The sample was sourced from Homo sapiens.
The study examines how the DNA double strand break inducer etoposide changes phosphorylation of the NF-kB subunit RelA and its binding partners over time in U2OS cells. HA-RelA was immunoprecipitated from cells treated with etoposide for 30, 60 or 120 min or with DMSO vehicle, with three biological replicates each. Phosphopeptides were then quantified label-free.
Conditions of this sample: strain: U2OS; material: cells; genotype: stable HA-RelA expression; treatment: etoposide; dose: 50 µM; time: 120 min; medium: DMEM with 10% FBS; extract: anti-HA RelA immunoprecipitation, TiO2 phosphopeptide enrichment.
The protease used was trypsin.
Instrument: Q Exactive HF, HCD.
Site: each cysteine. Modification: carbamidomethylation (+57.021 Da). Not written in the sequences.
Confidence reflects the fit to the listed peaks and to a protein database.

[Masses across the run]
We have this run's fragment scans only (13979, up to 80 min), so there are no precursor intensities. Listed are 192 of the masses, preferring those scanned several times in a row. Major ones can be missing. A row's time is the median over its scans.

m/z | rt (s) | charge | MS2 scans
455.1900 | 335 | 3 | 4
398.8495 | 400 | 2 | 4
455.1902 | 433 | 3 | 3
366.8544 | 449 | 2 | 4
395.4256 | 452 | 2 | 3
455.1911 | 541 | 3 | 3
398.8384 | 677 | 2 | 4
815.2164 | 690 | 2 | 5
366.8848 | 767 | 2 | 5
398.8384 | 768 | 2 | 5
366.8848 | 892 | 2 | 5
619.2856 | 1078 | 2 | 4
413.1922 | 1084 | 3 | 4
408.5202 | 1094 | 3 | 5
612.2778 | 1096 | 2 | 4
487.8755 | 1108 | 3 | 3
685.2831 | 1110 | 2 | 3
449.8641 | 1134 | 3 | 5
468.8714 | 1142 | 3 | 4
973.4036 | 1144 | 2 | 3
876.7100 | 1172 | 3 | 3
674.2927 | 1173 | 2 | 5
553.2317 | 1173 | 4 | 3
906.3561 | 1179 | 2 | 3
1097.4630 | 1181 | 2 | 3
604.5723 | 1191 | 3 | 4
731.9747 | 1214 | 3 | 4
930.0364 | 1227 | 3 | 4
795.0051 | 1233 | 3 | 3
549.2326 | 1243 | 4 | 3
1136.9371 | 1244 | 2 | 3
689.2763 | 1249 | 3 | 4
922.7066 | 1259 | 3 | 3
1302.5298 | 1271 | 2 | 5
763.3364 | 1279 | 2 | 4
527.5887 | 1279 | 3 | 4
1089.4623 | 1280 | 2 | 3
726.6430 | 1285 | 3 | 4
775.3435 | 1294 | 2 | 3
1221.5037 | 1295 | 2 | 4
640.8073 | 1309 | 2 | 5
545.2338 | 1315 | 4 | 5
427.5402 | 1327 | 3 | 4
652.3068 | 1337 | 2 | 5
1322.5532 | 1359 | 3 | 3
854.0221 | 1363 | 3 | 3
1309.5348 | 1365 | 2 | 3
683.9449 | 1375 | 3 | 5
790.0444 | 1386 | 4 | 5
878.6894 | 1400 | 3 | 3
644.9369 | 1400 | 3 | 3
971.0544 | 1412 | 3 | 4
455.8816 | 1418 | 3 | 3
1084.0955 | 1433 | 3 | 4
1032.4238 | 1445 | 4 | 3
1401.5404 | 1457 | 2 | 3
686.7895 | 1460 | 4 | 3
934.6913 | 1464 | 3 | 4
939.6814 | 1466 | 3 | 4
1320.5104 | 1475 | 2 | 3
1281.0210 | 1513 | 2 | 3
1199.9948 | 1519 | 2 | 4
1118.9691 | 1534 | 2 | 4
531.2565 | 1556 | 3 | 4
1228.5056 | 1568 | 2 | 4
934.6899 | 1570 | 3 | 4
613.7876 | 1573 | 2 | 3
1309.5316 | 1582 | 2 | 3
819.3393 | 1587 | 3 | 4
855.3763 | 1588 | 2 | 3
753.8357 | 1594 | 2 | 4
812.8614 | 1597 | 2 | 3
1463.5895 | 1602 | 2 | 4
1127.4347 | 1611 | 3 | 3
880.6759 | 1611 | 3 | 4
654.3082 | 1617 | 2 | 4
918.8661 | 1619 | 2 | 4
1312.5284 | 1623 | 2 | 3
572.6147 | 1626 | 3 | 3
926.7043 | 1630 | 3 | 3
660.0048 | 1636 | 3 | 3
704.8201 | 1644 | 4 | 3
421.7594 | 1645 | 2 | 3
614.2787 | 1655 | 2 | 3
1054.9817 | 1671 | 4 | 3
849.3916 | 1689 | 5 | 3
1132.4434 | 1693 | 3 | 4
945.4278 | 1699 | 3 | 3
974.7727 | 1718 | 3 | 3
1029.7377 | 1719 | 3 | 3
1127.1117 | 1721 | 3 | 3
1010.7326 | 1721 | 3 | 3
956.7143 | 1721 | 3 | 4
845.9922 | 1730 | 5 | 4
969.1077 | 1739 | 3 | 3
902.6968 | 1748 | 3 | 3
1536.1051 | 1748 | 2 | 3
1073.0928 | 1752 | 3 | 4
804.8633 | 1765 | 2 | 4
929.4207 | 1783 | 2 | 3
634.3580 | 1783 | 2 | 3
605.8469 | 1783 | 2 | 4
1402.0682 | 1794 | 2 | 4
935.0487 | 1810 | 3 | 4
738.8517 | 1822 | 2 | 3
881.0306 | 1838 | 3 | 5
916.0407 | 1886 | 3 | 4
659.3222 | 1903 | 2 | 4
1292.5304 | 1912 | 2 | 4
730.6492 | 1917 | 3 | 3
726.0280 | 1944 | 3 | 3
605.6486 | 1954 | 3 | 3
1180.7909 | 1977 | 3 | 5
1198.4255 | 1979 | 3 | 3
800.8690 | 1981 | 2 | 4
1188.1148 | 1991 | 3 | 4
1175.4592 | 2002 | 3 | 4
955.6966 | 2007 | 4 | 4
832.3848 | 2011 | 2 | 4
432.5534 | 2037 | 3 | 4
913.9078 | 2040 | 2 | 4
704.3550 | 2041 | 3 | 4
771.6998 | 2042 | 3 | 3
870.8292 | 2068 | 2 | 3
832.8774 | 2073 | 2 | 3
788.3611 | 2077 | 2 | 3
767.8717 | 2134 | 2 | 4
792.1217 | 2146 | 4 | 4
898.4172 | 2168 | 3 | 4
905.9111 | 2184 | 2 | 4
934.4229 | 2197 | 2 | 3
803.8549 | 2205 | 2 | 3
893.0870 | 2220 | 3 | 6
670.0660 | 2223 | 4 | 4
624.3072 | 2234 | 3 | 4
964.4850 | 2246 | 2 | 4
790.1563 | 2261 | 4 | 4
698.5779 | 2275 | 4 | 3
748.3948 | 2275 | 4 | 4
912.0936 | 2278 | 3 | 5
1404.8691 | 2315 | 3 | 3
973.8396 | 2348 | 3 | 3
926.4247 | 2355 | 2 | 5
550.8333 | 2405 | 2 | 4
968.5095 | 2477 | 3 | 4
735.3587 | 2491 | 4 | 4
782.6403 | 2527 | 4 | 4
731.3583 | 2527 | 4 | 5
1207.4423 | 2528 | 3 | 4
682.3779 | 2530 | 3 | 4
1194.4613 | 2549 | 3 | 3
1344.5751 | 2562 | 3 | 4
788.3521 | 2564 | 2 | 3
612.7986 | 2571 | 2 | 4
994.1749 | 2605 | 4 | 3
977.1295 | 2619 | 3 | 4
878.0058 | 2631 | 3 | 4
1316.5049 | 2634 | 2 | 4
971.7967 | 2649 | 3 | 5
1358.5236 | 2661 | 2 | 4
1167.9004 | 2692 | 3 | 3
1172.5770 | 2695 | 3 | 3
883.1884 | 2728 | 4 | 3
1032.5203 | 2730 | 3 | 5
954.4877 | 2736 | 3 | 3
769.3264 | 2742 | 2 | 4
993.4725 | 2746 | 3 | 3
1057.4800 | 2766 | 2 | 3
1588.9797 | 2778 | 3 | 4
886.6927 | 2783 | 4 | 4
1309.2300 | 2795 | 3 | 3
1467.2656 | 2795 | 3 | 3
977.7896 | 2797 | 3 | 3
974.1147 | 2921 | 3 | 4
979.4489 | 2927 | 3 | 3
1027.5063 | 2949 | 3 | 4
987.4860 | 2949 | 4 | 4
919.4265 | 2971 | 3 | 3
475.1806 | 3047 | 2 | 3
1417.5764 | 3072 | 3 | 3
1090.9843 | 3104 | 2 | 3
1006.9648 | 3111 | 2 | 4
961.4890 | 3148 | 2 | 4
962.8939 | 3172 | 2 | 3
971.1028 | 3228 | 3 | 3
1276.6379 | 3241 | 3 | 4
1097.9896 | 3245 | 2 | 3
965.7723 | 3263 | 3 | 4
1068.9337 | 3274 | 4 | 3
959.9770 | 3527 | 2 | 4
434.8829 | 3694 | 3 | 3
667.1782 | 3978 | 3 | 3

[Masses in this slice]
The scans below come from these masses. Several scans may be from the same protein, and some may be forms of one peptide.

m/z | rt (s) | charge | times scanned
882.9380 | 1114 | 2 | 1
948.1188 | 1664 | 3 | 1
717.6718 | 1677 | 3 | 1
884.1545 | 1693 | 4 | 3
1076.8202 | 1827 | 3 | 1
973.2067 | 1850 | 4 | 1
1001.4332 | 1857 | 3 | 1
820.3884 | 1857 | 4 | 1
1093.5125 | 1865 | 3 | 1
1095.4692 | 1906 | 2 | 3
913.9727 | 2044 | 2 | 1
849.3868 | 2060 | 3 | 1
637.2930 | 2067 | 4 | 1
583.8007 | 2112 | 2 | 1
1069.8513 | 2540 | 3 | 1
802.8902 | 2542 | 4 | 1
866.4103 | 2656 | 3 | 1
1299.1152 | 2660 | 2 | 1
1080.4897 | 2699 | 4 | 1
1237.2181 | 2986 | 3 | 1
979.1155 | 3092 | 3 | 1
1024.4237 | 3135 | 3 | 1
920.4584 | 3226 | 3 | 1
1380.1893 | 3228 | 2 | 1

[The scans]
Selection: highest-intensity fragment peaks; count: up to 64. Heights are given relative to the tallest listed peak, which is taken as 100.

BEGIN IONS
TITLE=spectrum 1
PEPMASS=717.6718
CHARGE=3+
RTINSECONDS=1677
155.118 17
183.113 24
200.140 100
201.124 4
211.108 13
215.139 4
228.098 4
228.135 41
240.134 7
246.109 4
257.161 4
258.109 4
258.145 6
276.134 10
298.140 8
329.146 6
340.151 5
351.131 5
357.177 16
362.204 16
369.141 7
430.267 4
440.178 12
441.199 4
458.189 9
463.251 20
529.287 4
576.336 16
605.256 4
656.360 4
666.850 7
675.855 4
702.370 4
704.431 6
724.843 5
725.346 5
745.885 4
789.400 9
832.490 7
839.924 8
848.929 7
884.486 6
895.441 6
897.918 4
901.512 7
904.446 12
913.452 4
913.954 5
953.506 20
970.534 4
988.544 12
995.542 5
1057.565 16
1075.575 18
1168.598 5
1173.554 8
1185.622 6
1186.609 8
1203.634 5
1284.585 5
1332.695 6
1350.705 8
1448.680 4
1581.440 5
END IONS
Peak identities:
362.204 → y3+
463.251 → y4+
576.336 → y5+
704.431 → y6+
832.490 → y7+
1173.554 → y10+
1448.680 → y12+
724.843 → y12++
897.918 → y16++
228.135 → b2+
357.177 → b3+
257.161 → y2-H2O+
258.145 → y2-NH3+
901.512 → y8-H3PO4+
988.544 → y9-H3PO4+
1075.575 → y10-H3PO4+
1203.634 → y11-H3PO4+
1284.585 → y11-NH3+
1350.705 → y12-H3PO4+
675.855 → y12-H3PO4++
848.929 → y16-H3PO4++
913.452 → y17-H3PO4++
211.108 → b2-NH3+
340.151 → b3-NH3+
441.199 → b4-NH3+
200.140 → a2+
215.139 → internal-LT
228.098 → internal-SSA-H2O
246.109 → internal-SSA
276.134 → internal-FQ
430.267 → internal-KLTS
725.346 → y12++ iso1
913.954 → y17-H3PO4++ iso1
Peptide: NLETSSAFQSSS[Phospho]QKLTSQK (confidence 0.85); or NLETSSAFQSS[Phospho]SQKLTSQK (confidence 0.10)
Protein: Zinc finger protein 281 (ZNF281, Q9Y2X9)

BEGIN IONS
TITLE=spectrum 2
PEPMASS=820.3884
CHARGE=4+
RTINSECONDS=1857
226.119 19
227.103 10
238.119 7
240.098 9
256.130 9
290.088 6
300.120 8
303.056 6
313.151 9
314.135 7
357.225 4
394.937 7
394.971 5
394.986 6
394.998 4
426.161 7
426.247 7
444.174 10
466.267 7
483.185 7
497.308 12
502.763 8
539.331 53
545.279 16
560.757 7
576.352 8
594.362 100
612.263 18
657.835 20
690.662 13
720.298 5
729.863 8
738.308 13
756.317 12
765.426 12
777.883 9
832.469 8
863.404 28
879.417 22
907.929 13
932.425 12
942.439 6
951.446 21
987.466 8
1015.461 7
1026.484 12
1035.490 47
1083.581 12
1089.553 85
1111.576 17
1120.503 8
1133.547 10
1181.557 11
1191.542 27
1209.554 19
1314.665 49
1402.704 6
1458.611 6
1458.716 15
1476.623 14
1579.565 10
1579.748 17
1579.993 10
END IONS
Peak identities:
497.308 → y5+
594.362 → y6+
832.469 → y8+
1089.553 → y10+
545.279 → y10++
1314.665 → y12+
657.835 → y12++
1458.716 → y14+
729.863 → y14++
879.417 → y17++
907.929 → y18++
951.446 → y19++
1035.490 → y21++
690.662 → y21+++
357.225 → b3+
863.404 → b7+
1209.554 → b11+
942.439 → y19-H2O++
1026.484 → y21-H2O++
426.247 → b4-H3PO4+
539.331 → b5-H3PO4+
765.426 → b7-H3PO4+
932.425 → b8-H2O+
1120.503 → b10-H2O+
560.757 → b10-H2O++
1111.576 → b11-H3PO4+
1191.542 → b11-H2O+
1181.557 → a11+
226.119 → internal-PQ
227.103 → internal-PE
238.119 → internal-SAP-H2O
256.130 → internal-SAP
300.120 → internal-PSD
313.151 → internal-SPQ
314.135 → internal-PES
444.174 → internal-PSDGS
Peptide: SLRS[Phospho]LPESTSAPASGPSDGSPQPCTHPPGPVK (confidence 0.85); or S[Phospho]LRSLPESTSAPASGPSDGSPQPCTHPPGPVK (confidence 0.05)
Protein: NF-kappa-B inhibitor epsilon (NFKBIE, O00221)

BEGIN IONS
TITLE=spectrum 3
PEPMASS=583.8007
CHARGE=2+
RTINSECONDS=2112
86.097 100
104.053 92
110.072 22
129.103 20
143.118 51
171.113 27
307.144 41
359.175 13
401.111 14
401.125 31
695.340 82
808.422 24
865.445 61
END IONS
Peak identities:
307.144 → y2+
695.340 → y6+
808.422 → y7+
865.445 → y8+
171.113 → b2+
359.175 → b4+
129.103 → y1-H2O+
143.118 → a2+
86.097 → imm(L/I)
104.053 → imm(M)
Peptide: GLMGISSTLCK (confidence 0.99)
Protein: NF-kappa-B inhibitor epsilon (NFKBIE, O00221)

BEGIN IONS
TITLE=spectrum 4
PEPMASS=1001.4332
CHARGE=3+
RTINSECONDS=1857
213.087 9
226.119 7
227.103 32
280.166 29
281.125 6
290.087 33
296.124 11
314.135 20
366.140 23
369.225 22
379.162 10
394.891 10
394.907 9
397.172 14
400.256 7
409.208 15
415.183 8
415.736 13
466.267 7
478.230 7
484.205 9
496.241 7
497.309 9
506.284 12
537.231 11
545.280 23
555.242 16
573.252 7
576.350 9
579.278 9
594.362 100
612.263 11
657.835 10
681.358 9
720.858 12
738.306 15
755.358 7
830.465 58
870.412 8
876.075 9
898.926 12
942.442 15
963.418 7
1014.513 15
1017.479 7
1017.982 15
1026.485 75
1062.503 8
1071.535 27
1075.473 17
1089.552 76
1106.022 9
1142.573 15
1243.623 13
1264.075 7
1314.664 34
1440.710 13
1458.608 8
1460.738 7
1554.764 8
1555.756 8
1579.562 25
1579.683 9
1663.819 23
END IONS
Against scan 2, this peptide measures about 276.25 Da lighter. Shared peaks include scan 2's y5+, y6+, y10+, y10++, y12+ and y12++.
Peak identities:
400.256 → y4+
497.309 → y5+
594.362 → y6+
1089.552 → y10+
545.280 → y10++
1314.664 → y12+
657.835 → y12++
1075.473 → y21++
1071.535 → y10-H2O+
1440.710 → y14-H3PO4+
720.858 → y14-H3PO4++
870.412 → y17-H3PO4++
898.926 → y18-H3PO4++
942.442 → y19-H3PO4++
1026.485 → y21-H3PO4++
1264.075 → y26-H3PO4++
280.166 → b3-H3PO4+
409.208 → b4-H3PO4+
496.241 → b5-H3PO4+
755.358 → b8-H3PO4+
226.119 → internal-PQ
227.103 → internal-PE
296.124 → internal-PES-H2O
314.135 → internal-PES
415.183 → internal-PEST
573.252 → internal-PESTSA
Peptide: S[Phospho]LPESTSAPASGPSDGS[Phospho]PQPCTHPPGPVK (confidence 0.80); or SLPESTS[Phospho]APASGPSDGS[Phospho]PQPCTHPPGPVK (confidence 0.10)
Protein: NF-kappa-B inhibitor epsilon (NFKBIE, O00221)

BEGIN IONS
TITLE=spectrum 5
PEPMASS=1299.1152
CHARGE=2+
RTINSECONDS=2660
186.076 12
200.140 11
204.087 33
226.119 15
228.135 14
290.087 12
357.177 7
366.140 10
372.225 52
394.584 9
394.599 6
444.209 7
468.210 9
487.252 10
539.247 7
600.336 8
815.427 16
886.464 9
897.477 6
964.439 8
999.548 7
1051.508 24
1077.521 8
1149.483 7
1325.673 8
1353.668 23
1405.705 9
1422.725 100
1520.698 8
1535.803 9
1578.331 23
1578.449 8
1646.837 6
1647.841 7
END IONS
Peak identities:
372.225 → y3+
487.252 → y4+
600.336 → y5+
815.427 → y7+
886.464 → y8+
999.548 → y9+
1520.698 → y13+
228.135 → b2+
357.177 → b3+
444.209 → b4+
964.439 → b9+
1077.521 → b10+
1325.673 → y12-H3PO4+
1422.725 → y13-H3PO4+
1535.803 → y14-H3PO4+
200.140 → a2+
226.119 → internal-PQ
Peptide: NLESSTGFQIPS[Phospho]QELASQIDPQK (confidence 0.99)
Protein: Zinc finger protein 281 (ZNF281, Q9Y2X9)

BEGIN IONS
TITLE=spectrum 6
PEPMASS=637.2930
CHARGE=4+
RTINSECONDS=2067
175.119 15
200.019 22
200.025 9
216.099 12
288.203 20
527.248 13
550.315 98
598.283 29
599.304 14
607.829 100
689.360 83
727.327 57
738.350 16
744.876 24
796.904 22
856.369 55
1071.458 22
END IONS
Peak identities:
175.119 → y1+
288.203 → y2+
599.304 → y10++
738.350 → y12++
527.248 → b5+
598.283 → b6+
727.327 → b7+
856.369 → b8+
1071.458 → b10+
550.315 → y10-H3PO4++
607.829 → y11-H3PO4++
689.360 → y12-H3PO4++
796.904 → y14-H3PO4++
216.099 → internal-SQ
Peptide: KGPDEAEESQYDSGIESLRS[Phospho]LR (confidence 0.35); or KGPDEAEESQYDS[Phospho]GIESLRSLR (confidence 0.30); or KGPDEAEESQYDSGIES[Phospho]LRSLR (confidence 0.25)
Protein: NF-kappa-B inhibitor epsilon (NFKBIE, O00221)

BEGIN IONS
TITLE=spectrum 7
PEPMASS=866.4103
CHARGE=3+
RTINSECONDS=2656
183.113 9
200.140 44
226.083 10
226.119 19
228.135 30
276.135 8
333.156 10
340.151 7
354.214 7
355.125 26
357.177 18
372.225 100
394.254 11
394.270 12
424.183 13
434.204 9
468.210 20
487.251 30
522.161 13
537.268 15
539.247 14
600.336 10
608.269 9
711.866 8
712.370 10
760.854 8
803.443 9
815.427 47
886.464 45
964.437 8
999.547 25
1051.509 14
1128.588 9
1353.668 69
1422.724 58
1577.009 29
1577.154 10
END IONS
The same neutral mass as scan 5, at another charge and at about the same time. The peaks in common include that scan's b3+, b9+, y3+, y4+, y5+, y7+, y8+ and y9+.
Peak identities:
372.225 → y3+
487.251 → y4+
600.336 → y5+
815.427 → y7+
886.464 → y8+
999.547 → y9+
1128.588 → y10+
760.854 → y13++
228.135 → b2+
357.177 → b3+
964.437 → b9+
354.214 → y3-H2O+
1422.724 → y13-H3PO4+
711.866 → y13-H3PO4++
340.151 → b3-NH3+
200.140 → a2+
226.119 → internal-PQ
276.135 → internal-FQ
333.156 → internal-GFQ
434.204 → internal-TGFQ
522.161 → internal-PS[Phospho]QE
712.370 → y13-H3PO4++ iso1
Peptide: NLESSTGFQIPS[Phospho]QELASQIDPQK (confidence 0.99)
Protein: Zinc finger protein 281 (ZNF281, Q9Y2X9)

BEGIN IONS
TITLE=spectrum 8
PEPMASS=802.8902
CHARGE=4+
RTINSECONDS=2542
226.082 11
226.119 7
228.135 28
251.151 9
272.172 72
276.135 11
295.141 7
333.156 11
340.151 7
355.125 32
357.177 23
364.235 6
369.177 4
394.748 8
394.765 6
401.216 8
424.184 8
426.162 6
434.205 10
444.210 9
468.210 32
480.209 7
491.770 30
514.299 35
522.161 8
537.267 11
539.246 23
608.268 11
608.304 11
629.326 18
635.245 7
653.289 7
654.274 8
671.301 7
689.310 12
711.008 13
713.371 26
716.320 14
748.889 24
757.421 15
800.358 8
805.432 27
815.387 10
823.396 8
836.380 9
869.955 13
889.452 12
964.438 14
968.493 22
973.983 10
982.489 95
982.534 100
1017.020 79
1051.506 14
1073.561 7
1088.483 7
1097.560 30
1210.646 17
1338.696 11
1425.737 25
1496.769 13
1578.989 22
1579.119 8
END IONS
Peak identities:
272.172 → y2+
401.216 → y3+
514.299 → y4+
629.326 → y5+
757.421 → y6+
982.534 → y8+
491.770 → y8++
1097.560 → y9+
1210.646 → y10+
1338.696 → y11+
1425.737 → y12+
713.371 → y12++
1496.769 → y13+
748.889 → y13++
805.432 → y14++
869.955 → y15++
711.008 → y18+++
228.135 → b2+
357.177 → b3+
444.210 → b4+
689.310 → b7+
836.380 → b8+
964.438 → b9+
968.493 → y17-H3PO4++
1017.020 → y18-H3PO4++
1073.561 → y19-H3PO4++
340.151 → b3-NH3+
671.301 → b7-H2O+
226.119 → internal-PQ
276.135 → internal-FQ
333.156 → internal-GFQ
434.205 → internal-TGFQ
522.161 → internal-PS[Phospho]QE
635.245 → internal-PS[Phospho]QEL
Peptide: NLESSTGFQIPS[Phospho]QELASQIDPQKDIEPR isolated at M+1 (confidence 0.99)
Protein: Zinc finger protein 281 (ZNF281, Q9Y2X9)

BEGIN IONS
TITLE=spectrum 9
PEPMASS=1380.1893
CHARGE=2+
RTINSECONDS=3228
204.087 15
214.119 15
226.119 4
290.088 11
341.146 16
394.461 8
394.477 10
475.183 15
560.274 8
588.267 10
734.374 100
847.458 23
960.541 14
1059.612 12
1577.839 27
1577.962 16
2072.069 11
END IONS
Peak identities:
734.374 → y6+
847.458 → y7+
960.541 → y8+
1059.612 → y9+
2072.069 → y18+
214.119 → b2+
226.119 → internal-PQ
341.146 → internal-PQD
475.183 → internal-PFDD
588.267 → internal-PFDDL
Peptide: NVEDETPQDLTEESLVLLPFDDLK (confidence 0.90)
Protein: NF-kappa-B inhibitor epsilon (NFKBIE, O00221)

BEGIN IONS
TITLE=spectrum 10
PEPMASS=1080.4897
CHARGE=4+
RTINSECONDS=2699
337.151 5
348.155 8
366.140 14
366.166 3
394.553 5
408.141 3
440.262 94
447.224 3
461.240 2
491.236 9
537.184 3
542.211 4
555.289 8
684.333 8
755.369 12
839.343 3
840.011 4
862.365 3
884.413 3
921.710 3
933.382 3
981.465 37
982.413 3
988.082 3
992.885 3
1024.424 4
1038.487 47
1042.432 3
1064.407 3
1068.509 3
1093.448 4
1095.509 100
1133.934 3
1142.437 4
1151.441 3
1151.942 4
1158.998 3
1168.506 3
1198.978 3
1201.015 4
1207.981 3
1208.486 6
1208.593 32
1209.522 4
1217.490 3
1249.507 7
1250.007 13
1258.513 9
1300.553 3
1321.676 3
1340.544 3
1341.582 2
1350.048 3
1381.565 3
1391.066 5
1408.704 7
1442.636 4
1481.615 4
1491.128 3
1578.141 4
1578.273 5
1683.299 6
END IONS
Peak identities:
440.262 → y4+
555.289 → y5+
684.333 → y6+
755.369 → y7+
884.413 → y8+
981.465 → y9+
491.236 → y9++
1038.487 → y10+
1095.509 → y11+
1208.593 → y12+
1321.676 → y13+
1408.704 → y14+
1042.432 → b9+
933.382 → b25+++
1683.299 → y33-H3PO4++
337.151 → b3-H2O+
839.343 → b7-NH3+
1024.424 → b9-H2O+
1151.441 → b21-H2O++
1151.942 → b21-NH3++
1207.981 → b22-H2O++
1208.486 → b22-NH3++
1258.513 → b23-H2O++
1340.544 → b24-NH3++
1391.066 → b25-NH3++
1491.128 → b27-NH3++
348.155 → internal-TYT-H2O
366.166 → internal-TYT
542.211 → internal-PEAED
Peptide: EPQEKEDADGERADSTYGSSS[Phospho]LTYTLSLLGGPEAEDPAPR (confidence 0.25); or EPQEKEDADGERADSTYGSS[Phospho]SLTYTLSLLGGPEAEDPAPR (confidence 0.20); or EPQEKEDADGERADSTYGSSSLT[Phospho]YTLSLLGGPEAEDPAPR (confidence 0.10); or EPQEKEDADGERADSTYGSSSLTYT[Phospho]LSLLGGPEAEDPAPR (confidence 0.10)
Protein: NF-kappa-B inhibitor epsilon (NFKBIE, O00221), if the peptide is right

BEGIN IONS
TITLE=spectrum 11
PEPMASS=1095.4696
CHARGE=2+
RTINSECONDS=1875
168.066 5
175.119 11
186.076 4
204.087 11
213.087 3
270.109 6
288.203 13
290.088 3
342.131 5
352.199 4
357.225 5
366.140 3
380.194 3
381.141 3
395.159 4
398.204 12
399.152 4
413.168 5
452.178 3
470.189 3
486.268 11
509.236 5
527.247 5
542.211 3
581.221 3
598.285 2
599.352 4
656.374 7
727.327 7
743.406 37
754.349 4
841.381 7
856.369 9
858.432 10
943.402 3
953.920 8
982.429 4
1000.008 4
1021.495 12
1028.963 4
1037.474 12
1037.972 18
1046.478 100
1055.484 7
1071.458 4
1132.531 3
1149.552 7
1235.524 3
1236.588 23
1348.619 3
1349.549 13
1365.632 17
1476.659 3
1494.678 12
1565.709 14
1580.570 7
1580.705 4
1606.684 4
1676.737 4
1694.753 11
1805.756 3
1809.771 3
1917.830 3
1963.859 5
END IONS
Peak identities:
175.119 → y1+
288.203 → y2+
754.349 → y6+
841.381 → y7+
398.204 → b4+
527.247 → b5+
598.285 → b6+
727.327 → b7+
856.369 → b8+
943.402 → b9+
1071.458 → b10+
1349.549 → b12+
1606.684 → b15+
357.225 → y3-H3PO4+
486.268 → y4-H3PO4+
599.352 → y5-H3PO4+
656.374 → y6-H3PO4+
743.406 → y7-H3PO4+
858.432 → y8-H3PO4+
1021.495 → y9-H3PO4+
1149.552 → y10-H3PO4+
1236.588 → y11-H3PO4+
1365.632 → y12-H3PO4+
1494.678 → y13-H3PO4+
1565.709 → y14-H3PO4+
1694.753 → y15-H3PO4+
1809.771 → y16-H3PO4+
953.920 → y17-H3PO4++
1963.859 → y18-H3PO4+
982.429 → y18-H3PO4++
380.194 → b4-H2O+
509.236 → b5-H2O+
1917.830 → b18-H3PO4+
1046.478 → precursor-H3PO4++
213.087 → internal-PD
270.109 → internal-GPD
342.131 → internal-PDE
399.152 → internal-GPDE
413.168 → internal-PDEA
542.211 → internal-PDEAE
Peptide: KGPDEAEESQYDSGIES[Phospho]LR (confidence 0.99)
Protein: NF-kappa-B inhibitor epsilon (NFKBIE, O00221)

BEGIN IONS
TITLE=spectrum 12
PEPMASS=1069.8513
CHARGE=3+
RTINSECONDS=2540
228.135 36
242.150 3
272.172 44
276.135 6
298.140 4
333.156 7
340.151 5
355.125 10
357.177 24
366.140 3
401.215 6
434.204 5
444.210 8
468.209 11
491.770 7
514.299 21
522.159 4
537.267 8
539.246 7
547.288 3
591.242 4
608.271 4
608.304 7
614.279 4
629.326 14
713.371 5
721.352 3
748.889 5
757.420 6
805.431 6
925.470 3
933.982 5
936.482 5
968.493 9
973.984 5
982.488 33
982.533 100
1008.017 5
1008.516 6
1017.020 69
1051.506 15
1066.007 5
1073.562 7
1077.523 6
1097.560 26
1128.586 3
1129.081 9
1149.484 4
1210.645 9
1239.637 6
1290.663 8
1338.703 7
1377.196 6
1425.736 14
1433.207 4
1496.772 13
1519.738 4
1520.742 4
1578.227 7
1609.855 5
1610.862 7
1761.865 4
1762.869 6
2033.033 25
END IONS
Compared with scan 5, this peptide measures about 610.32 Da heavier. The peaks in common include scan 5's b2+, b3+, b4+ and b10+. Shifted by that mass: scan 5's y3+ to 982.533 (y8+ here), y4+ to 1097.560 (y9+ here), y5+ to 1210.645 (y10+ here), y7+ to 1425.736 (y12+ here), y8+ to 1496.772 (y13+ here).
Peak identities:
272.172 → y2+
401.215 → y3+
514.299 → y4+
629.326 → y5+
757.420 → y6+
982.533 → y8+
491.770 → y8++
1097.560 → y9+
1210.645 → y10+
1338.703 → y11+
1425.736 → y12+
713.371 → y12++
1496.772 → y13+
748.889 → y13++
1609.855 → y14+
805.431 → y14++
933.982 → y16++
1066.007 → y18++
228.135 → b2+
357.177 → b3+
444.210 → b4+
1077.523 → b10+
925.470 → y16-NH3++
968.493 → y17-H3PO4++
2033.033 → y18-H3PO4+
1017.020 → y18-H3PO4++
1073.562 → y19-H3PO4++
1239.637 → y22-H3PO4++
1377.196 → y25-H3PO4++
340.151 → b3-NH3+
614.279 → b6-H2O+
242.150 → internal-QI
276.135 → internal-FQ
333.156 → internal-GFQ
434.204 → internal-TGFQ
522.159 → internal-PS[Phospho]QE
1610.862 → y14+ iso1
Peptide: NLESSTGFQIPS[Phospho]QELASQIDPQKDIEPR (confidence 0.99)
Protein: Zinc finger protein 281 (ZNF281, Q9Y2X9)

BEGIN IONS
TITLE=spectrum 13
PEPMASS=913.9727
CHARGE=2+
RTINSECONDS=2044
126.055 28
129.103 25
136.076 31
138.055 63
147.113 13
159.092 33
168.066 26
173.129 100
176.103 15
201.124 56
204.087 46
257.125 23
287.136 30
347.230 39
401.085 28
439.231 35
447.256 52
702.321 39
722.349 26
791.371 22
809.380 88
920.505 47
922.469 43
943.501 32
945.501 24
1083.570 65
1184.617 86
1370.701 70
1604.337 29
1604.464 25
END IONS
Peak identities:
147.113 → y1+
347.230 → y3+
920.505 → y9+
1083.570 → y10+
1184.617 → y11+
1370.701 → y12+
201.124 → b2+
129.103 → y1-H2O+
439.231 → b6-H2O+
173.129 → a2+
257.125 → internal-AGGA
136.076 → imm(Y)
159.092 → imm(W)
Peptide: TVAGGAWTYNTTSAVTVK (confidence 0.90)
Protein: Large ribosomal subunit protein eL43 (RPL37A, P61513)

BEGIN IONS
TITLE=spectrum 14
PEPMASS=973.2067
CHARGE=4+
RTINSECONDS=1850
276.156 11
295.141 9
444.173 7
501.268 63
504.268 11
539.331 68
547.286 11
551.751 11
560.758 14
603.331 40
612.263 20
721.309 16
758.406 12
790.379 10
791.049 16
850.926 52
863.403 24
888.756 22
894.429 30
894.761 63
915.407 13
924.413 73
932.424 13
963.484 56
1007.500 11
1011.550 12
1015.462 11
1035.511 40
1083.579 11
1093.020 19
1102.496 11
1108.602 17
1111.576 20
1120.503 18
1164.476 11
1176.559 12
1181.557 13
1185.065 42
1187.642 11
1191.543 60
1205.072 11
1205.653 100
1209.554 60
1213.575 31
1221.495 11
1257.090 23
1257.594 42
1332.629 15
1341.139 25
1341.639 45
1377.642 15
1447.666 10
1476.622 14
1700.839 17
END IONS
Compared with scan 2, the neutral mass is about 611.27 Da heavier. Shared peaks include scan 2's b7+ and b11+. Moved by the same mass, divided by the ion's charge: that scan's y5+ to 1108.602 (y10+ here), y6+ to 1205.653 (y11+ here), y10+ to 1700.839 (y15+ here), y10++ to 850.926 (y15++ here), y12++ to 963.484 (y17++ here).
Peak identities:
276.156 → y2+
501.268 → y4+
758.406 → y6+
1011.550 → y9+
1108.602 → y10+
1205.653 → y11+
603.331 → y11++
1700.839 → y15+
850.926 → y15++
963.484 → y17++
1035.511 → y19++
1093.020 → y20++
1185.065 → y22++
790.379 → y22+++
1213.575 → y23++
1257.090 → y24++
1341.139 → y26++
894.429 → y26+++
863.403 → b7+
1209.554 → b11+
1377.642 → b13+
1187.642 → y11-H2O+
1176.559 → y22-NH3++
1205.072 → y23-NH3++
1332.629 → y26-NH3++
539.331 → b5-H3PO4+
932.424 → b8-H2O+
1120.503 → b10-H2O+
560.758 → b10-H2O++
1111.576 → b11-H3PO4+
1191.543 → b11-H2O+
1181.557 → a11+
444.173 → internal-PSDGS
721.309 → internal-PQPCTH
894.761 → y26+++ iso1
1257.594 → y24++ iso1
1341.639 → y26++ iso1
Peptide: SLRS[Phospho]LPESTSAPASGPSDGSPQPCTHPPGPVKEPQEK (confidence 0.80); or S[Phospho]LRSLPESTSAPASGPSDGSPQPCTHPPGPVKEPQEK (confidence 0.10)
Protein: NF-kappa-B inhibitor epsilon (NFKBIE, O00221)

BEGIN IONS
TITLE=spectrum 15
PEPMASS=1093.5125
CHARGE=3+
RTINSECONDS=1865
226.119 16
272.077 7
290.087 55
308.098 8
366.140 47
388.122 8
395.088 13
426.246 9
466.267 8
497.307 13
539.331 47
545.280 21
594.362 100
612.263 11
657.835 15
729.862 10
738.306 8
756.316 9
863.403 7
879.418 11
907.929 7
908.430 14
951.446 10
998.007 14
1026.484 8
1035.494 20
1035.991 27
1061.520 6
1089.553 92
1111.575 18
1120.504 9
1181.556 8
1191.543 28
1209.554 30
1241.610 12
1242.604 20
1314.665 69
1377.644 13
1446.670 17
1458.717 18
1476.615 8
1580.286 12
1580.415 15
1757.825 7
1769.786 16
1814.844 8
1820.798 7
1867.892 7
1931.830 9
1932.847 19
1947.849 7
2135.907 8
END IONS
The same neutral mass as scan 2, at another charge and at about the same time. Shared peaks include scan 2's y12+, y12++, y14+, y14++, y17++, y18++, y19++ and y21++.
Peak identities:
497.307 → y5+
594.362 → y6+
1089.553 → y10+
545.280 → y10++
1314.665 → y12+
657.835 → y12++
1458.717 → y14+
729.862 → y14++
1757.825 → y17+
879.418 → y17++
1814.844 → y18+
907.929 → y18++
951.446 → y19++
1035.494 → y21++
863.403 → b7+
1209.554 → b11+
1377.644 → b13+
1820.798 → b18+
1026.484 → y21-H2O++
426.246 → b4-H3PO4+
539.331 → b5-H3PO4+
1120.504 → b10-H2O+
1111.575 → b11-H3PO4+
1191.543 → b11-H2O+
1446.670 → b14-H2O+
1947.849 → b20-NH3+
1181.556 → a11+
226.119 → internal-PQ
908.430 → y18++ iso1
1035.991 → y21++ iso1
Peptide: SLRS[Phospho]LPESTSAPASGPSDGSPQPCTHPPGPVK (confidence 0.80); or S[Phospho]LRSLPESTSAPASGPSDGSPQPCTHPPGPVK (confidence 0.10)
Protein: NF-kappa-B inhibitor epsilon (NFKBIE, O00221)

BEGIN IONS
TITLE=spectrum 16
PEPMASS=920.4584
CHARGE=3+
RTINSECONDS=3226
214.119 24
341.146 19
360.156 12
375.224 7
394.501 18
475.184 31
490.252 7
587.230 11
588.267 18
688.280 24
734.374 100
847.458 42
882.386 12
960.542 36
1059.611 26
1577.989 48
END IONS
The same neutral mass as scan 9, in a different charge state and at about the same time. The peaks in common include scan 9's b2+, y6+, y7+, y8+ and y9+.
Peak identities:
375.224 → y3+
490.252 → y4+
734.374 → y6+
847.458 → y7+
960.542 → y8+
1059.611 → y9+
214.119 → b2+
587.230 → b5+
688.280 → b6+
341.146 → internal-PQD
360.156 → internal-PFD
475.184 → internal-PFDD
588.267 → internal-PFDDL
Peptide: NVEDETPQDLTEESLVLLPFDDLK (confidence 0.90)
Protein: NF-kappa-B inhibitor epsilon (NFKBIE, O00221)

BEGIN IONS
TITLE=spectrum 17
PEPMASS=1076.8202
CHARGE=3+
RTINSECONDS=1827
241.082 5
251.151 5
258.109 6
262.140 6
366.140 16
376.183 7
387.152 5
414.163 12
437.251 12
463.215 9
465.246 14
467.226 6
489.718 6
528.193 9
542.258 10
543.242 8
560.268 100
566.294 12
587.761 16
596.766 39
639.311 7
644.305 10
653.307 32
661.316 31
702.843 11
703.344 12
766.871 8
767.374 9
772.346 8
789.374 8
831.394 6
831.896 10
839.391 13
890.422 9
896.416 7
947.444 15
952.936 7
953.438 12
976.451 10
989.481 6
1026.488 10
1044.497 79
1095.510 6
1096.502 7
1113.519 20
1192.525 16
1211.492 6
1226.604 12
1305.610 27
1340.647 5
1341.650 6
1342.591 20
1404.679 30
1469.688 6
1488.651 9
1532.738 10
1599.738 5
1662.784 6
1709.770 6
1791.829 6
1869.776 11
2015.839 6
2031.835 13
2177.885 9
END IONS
Peak identities:
262.140 → y2+
376.183 → y3+
463.215 → y4+
560.268 → y5+
661.316 → y6+
789.374 → y7+
890.422 → y8+
947.444 → y9+
1044.497 → y10+
1211.492 → y11+
465.246 → b4+
566.294 → b5+
839.391 → b8+
976.451 → b9+
1192.525 → b11+
596.766 → b11++
1305.610 → b12+
653.307 → b12++
1404.679 → b13+
702.843 → b13++
1532.738 → b14+
766.871 → b14++
831.394 → b15++
952.936 → b17++
542.258 → y5-H2O+
543.242 → y5-NH3+
772.346 → y7-NH3+
1026.488 → y10-H2O+
1113.519 → y11-H3PO4+
1226.604 → y12-H3PO4+
1340.647 → y13-H3PO4+
1469.688 → y14-H3PO4+
587.761 → b11-H2O++
644.305 → b12-H2O++
437.251 → a4+
251.151 → internal-LH
258.109 → internal-QE
387.152 → internal-QEE
414.163 → internal-PSND
467.226 → internal-DLHT
703.344 → b13++ iso1
767.374 → b14++ iso1
831.896 → b15++ iso1
953.438 → b17++ iso1
1341.650 → y13-H3PO4+ iso1
Peptide: VDLHTSGEHSELVQEENLS[Phospho]PGTQTPSNDK (confidence 0.99)
Protein: Zinc finger protein 281 (ZNF281, Q9Y2X9)

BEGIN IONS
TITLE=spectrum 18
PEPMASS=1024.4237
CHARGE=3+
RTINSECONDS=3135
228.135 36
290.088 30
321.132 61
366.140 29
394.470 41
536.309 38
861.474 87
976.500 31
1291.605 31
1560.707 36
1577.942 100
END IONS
Peak identities:
536.309 → y4+
861.474 → y7+
976.500 → y8+
1291.605 → y11+
228.135 → b2+
1560.707 → y14-H3PO4+
Peptide: NLTANDPS[Phospho]QEYVAS[Phospho]EGEEDPEVEFLK isolated at M+1 (confidence 0.30); or NLT[Phospho]ANDPSQEYVAS[Phospho]EGEEDPEVEFLK isolated at M+1 (confidence 0.20); or NLTANDPSQEY[Phospho]VAS[Phospho]EGEEDPEVEFLK isolated at M+1 (confidence 0.05)
Protein: Corepressor interacting with RBPJ 1 (CIR1, Q86X95), if the peptide is right

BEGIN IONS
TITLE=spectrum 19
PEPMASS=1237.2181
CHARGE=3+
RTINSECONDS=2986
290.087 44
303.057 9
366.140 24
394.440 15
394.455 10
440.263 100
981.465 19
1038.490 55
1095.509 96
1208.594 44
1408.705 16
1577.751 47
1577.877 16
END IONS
Peak identities:
440.263 → y4+
981.465 → y9+
1038.490 → y10+
1095.509 → y11+
1208.594 → y12+
1408.705 → y14+
Peptide: EDADGERADS[Phospho]TYGSSSLTYTLSLLGGPEAEDPAPR isolated at M+2 (confidence 0.10); or EDADGERADSTYGS[Phospho]SSLTYTLSLLGGPEAEDPAPR isolated at M+2 (confidence 0.10); or EDADGERADSTYGSS[Phospho]SLTYTLSLLGGPEAEDPAPR isolated at M+2 (confidence 0.10); or EDADGERADSTYGSSS[Phospho]LTYTLSLLGGPEAEDPAPR isolated at M+2 (confidence 0.10)
Protein: NF-kappa-B inhibitor epsilon (NFKBIE, O00221), if the peptide is right

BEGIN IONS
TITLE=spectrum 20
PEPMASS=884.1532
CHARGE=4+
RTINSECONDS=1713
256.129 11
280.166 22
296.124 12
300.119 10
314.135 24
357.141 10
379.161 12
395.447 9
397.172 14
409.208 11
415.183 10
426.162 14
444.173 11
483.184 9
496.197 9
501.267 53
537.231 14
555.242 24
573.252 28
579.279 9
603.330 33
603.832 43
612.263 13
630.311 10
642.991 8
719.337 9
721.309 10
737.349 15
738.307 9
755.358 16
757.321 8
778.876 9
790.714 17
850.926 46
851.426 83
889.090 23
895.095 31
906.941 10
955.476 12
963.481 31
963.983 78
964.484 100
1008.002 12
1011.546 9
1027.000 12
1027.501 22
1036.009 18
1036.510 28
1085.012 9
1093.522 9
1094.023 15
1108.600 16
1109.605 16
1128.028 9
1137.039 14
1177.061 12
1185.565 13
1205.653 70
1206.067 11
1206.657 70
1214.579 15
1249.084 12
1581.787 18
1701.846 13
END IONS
Peak identities:
501.267 → y4+
630.311 → y5+
1011.546 → y9+
1108.600 → y10+
1205.653 → y11+
603.330 → y11++
850.926 → y15++
963.481 → y17++
1027.000 → y19-NH3++
1128.028 → y21-NH3++
280.166 → b3-H3PO4+
409.208 → b4-H3PO4+
755.358 → b8-H3PO4+
256.129 → internal-SAP
296.124 → internal-PES-H2O
300.119 → internal-PSD
314.135 → internal-PES
357.141 → internal-GPSD
415.183 → internal-PEST
444.173 → internal-PSDGS
496.197 → internal-PCTH
573.252 → internal-PESTSA
721.309 → internal-PQPCTH
603.832 → y11++ iso1
851.426 → y15++ iso1
1027.501 → y19-NH3++ iso1
1109.605 → y10+ iso1
1206.657 → y11+ iso1
Peptide: S[Phospho]LPESTSAPASGPSDGSPQPCTHPPGPVKEPQEK (confidence 0.25); or SLPESTS[Phospho]APASGPSDGSPQPCTHPPGPVKEPQEK (confidence 0.20); or SLPESTSAPASGPSDGS[Phospho]PQPCTHPPGPVKEPQEK (confidence 0.15); or SLPES[Phospho]TSAPASGPSDGSPQPCTHPPGPVKEPQEK (confidence 0.05)
Protein: NF-kappa-B inhibitor epsilon (NFKBIE, O00221), if the peptide is right

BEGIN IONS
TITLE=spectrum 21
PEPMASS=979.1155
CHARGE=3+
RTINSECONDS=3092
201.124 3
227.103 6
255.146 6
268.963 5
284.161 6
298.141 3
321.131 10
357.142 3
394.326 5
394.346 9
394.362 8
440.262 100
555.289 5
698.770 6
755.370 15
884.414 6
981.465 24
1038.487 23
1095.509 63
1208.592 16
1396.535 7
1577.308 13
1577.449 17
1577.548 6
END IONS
Peak identities:
440.262 → y4+
555.289 → y5+
755.370 → y7+
884.414 → y8+
981.465 → y9+
1038.487 → y10+
1095.509 → y11+
1208.592 → y12+
255.146 → y2-NH3+
357.142 → b4-H2O+
1396.535 → b13-H2O+
201.124 → internal-SL
227.103 → internal-PE
298.141 → internal-PEA
Peptide: ADSTYGS[Phospho]SSLTYTLSLLGGPEAEDPAPR (confidence 0.15); or ADSTYGSS[Phospho]SLTYTLSLLGGPEAEDPAPR (confidence 0.15); or ADSTYGSSS[Phospho]LTYTLSLLGGPEAEDPAPR (confidence 0.15); or ADSTY[Phospho]GSSSLTYTLSLLGGPEAEDPAPR (confidence 0.10)
Protein: NF-kappa-B inhibitor epsilon (NFKBIE, O00221), if the peptide is right

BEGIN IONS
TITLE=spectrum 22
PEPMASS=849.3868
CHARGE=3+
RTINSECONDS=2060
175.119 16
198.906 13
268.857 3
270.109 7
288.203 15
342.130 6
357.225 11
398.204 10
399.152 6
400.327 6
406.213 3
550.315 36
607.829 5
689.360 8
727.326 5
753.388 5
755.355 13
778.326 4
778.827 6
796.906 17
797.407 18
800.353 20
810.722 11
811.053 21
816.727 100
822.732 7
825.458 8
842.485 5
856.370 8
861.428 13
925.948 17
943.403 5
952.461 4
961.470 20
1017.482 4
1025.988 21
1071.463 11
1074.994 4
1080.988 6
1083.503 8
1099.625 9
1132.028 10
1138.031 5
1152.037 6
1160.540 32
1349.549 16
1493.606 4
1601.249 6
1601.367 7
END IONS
Compared with scan 11, this peptide measures about 356.21 Da heavier. Shared peaks include that scan's b4+, b7+, b8+, b9+, b10+, b12+, y1+ and y2+.
Peak identities:
175.119 → y1+
288.203 → y2+
406.213 → y6++
398.204 → b4+
727.326 → b7+
856.370 → b8+
943.403 → b9+
1071.463 → b10+
1349.549 → b12+
1493.606 → b14+
357.225 → y3-H3PO4+
842.485 → y7-H3PO4+
1099.625 → y10-H3PO4+
550.315 → y10-H3PO4++
607.829 → y11-H3PO4++
689.360 → y12-H3PO4++
753.388 → y13-H3PO4++
796.906 → y14-H3PO4++
861.428 → y15-H3PO4++
925.948 → y16-H3PO4++
961.470 → y17-H3PO4++
1025.988 → y18-H3PO4++
1083.503 → y19-H3PO4++
1132.028 → y20-H3PO4++
1160.540 → y21-H3PO4++
1080.988 → b20-H3PO4++
816.727 → precursor-H3PO4+++
270.109 → internal-GPD
342.130 → internal-PDE
399.152 → internal-GPDE
797.407 → y14-H3PO4++ iso1
Peptide: KGPDEAEESQYDSGIESLRS[Phospho]LR (confidence 0.60); or KGPDEAEESQYDSGIES[Phospho]LRSLR (confidence 0.35)
Protein: NF-kappa-B inhibitor epsilon (NFKBIE, O00221)

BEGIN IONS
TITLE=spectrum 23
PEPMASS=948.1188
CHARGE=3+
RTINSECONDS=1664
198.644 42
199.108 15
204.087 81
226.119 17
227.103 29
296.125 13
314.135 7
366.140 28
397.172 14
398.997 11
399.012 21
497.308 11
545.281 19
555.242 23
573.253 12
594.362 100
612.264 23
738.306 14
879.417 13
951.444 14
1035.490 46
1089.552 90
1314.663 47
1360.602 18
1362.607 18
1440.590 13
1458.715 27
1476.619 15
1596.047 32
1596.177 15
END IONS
Relative to scan 2, the neutral mass is about 436.19 Da lighter. Shared peaks include that scan's y6+, y10+, y10++, y12+, y14+, y17++, y19++ and y21++.
Peak identities:
497.308 → y5+
594.362 → y6+
1089.552 → y10+
545.281 → y10++
1314.663 → y12+
1458.715 → y14+
879.417 → y17++
951.444 → y19++
1035.490 → y21++
199.108 → internal-PE-CO
226.119 → internal-PQ
227.103 → internal-PE
296.125 → internal-PES-H2O
314.135 → internal-PES
573.253 → internal-PESTSA
Peptide: SLPESTSAPASGPSDGSPQPCTHPPGPVK (confidence 0.90)
Protein: NF-kappa-B inhibitor epsilon (NFKBIE, O00221)

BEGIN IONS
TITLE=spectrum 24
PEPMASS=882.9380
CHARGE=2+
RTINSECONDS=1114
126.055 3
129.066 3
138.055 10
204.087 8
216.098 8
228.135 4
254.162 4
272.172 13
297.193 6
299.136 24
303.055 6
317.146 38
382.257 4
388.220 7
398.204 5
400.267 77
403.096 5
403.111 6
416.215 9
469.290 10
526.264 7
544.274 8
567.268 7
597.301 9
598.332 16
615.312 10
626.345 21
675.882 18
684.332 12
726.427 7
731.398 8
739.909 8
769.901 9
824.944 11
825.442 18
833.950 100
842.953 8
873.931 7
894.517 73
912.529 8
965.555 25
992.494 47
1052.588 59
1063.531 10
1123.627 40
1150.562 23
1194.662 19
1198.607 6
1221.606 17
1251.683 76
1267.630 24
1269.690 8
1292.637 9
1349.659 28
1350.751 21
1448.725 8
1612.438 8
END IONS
Peak identities:
400.267 → y3+
567.268 → y4+
992.494 → y8+
1063.531 → y9+
1150.562 → y10+
1221.606 → y11+
1292.637 → y12+
1349.659 → y13+
1448.725 → y14+
317.146 → b3+
416.215 → b4+
544.274 → b6+
615.312 → b7+
1198.607 → b13+
382.257 → y3-H2O+
469.290 → y4-H3PO4+
598.332 → y5-H3PO4+
726.427 → y6-H3PO4+
894.517 → y8-H3PO4+
965.555 → y9-H3PO4+
1052.588 → y10-H3PO4+
1123.627 → y11-H3PO4+
1194.662 → y12-H3PO4+
1251.683 → y13-H3PO4+
626.345 → y13-H3PO4++
1350.751 → y14-H3PO4+
675.882 → y14-H3PO4++
739.909 → y15-H3PO4++
299.136 → b3-H2O+
398.204 → b4-H2O+
526.264 → b6-H2O+
597.301 → b7-H2O+
684.332 → b8-H2O+
1267.630 → b14-H3PO4+
388.220 → a4+
833.950 → precursor-H3PO4++
873.931 → precursor-H2O++
129.066 → internal-GA
216.098 → internal-SQ
228.135 → internal-QV
254.162 → internal-PR
297.193 → internal-PAK
Peptide: TSQVGAASAPAKES[Phospho]PRK (confidence 0.99)
Protein: Treacle protein (TCOF1, Q13428)

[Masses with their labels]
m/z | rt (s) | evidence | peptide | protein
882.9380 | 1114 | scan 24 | TSQVGAASAPAKES[Phospho]PRK | TCOF1
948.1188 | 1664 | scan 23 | SLPESTSAPASGPSDGSPQPCTHPPGPVK | NFKBIE
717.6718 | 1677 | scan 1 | NLETSSAFQSSS[Phospho]QKLTSQK (site uncertain) | ZNF281
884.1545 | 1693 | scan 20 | S[Phospho]LPESTSAPASGPSDGSPQPCTHPPGPVKEPQEK (only a guess) | NFKBIE, if the peptide is right
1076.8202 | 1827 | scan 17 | VDLHTSGEHSELVQEENLS[Phospho]PGTQTPSNDK | ZNF281
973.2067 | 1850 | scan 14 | SLRS[Phospho]LPESTSAPASGPSDGSPQPCTHPPGPVKEPQEK (site uncertain) | NFKBIE
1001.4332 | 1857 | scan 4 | S[Phospho]LPESTSAPASGPSDGS[Phospho]PQPCTHPPGPVK (site uncertain) | NFKBIE
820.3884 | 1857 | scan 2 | SLRS[Phospho]LPESTSAPASGPSDGSPQPCTHPPGPVK (site uncertain) | NFKBIE
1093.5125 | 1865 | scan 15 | SLRS[Phospho]LPESTSAPASGPSDGSPQPCTHPPGPVK (site uncertain) | NFKBIE
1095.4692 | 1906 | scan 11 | KGPDEAEESQYDSGIES[Phospho]LR | NFKBIE
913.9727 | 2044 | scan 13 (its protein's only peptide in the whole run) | TVAGGAWTYNTTSAVTVK | RPL37A (rests on one peptide)
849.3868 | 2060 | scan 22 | KGPDEAEESQYDSGIESLRS[Phospho]LR (site uncertain) | NFKBIE
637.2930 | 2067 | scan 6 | KGPDEAEESQYDSGIESLRS[Phospho]LR (site uncertain) | NFKBIE
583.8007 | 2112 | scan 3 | GLMGISSTLCK | NFKBIE
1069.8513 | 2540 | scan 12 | NLESSTGFQIPS[Phospho]QELASQIDPQKDIEPR | ZNF281
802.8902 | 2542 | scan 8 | NLESSTGFQIPS[Phospho]QELASQIDPQKDIEPR isolated at M+1 | ZNF281
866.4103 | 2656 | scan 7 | NLESSTGFQIPS[Phospho]QELASQIDPQK | ZNF281
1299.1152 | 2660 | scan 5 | NLESSTGFQIPS[Phospho]QELASQIDPQK | ZNF281
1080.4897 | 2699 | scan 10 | EPQEKEDADGERADSTYGSSS[Phospho]LTYTLSLLGGPEAEDPAPR (only a guess) | NFKBIE, if the peptide is right
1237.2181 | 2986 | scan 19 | EDADGERADS[Phospho]TYGSSSLTYTLSLLGGPEAEDPAPR isolated at M+2 (only a guess) | NFKBIE, if the peptide is right
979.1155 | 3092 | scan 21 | ADSTYGS[Phospho]SSLTYTLSLLGGPEAEDPAPR (only a guess) | NFKBIE, if the peptide is right
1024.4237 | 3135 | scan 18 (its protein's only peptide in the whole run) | NLTANDPS[Phospho]QEYVAS[Phospho]EGEEDPEVEFLK isolated at M+1 (only a guess) | CIR1, if the peptide is right (rests on one peptide)
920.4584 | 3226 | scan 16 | NVEDETPQDLTEESLVLLPFDDLK | NFKBIE
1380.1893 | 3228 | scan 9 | NVEDETPQDLTEESLVLLPFDDLK | NFKBIE

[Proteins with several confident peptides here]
- Scans 1, 5, 7, 8, 12 and 17: 4 peptides of Zinc finger protein 281 (ZNF281, Q9Y2X9). These scans cover residues 633-661, 774-792 and 796-823 of its 895 residues.
- Scans 2, 3, 4, 6, 9, 11, 14, 15, 16, 22 and 23: 7 peptides of NF-kappa-B inhibitor epsilon (NFKBIE, O00221). These scans cover residues 145-200, 448-458 and 467-490 of its 500 residues. Scans 10, 19, 20 and 21 may belong here too.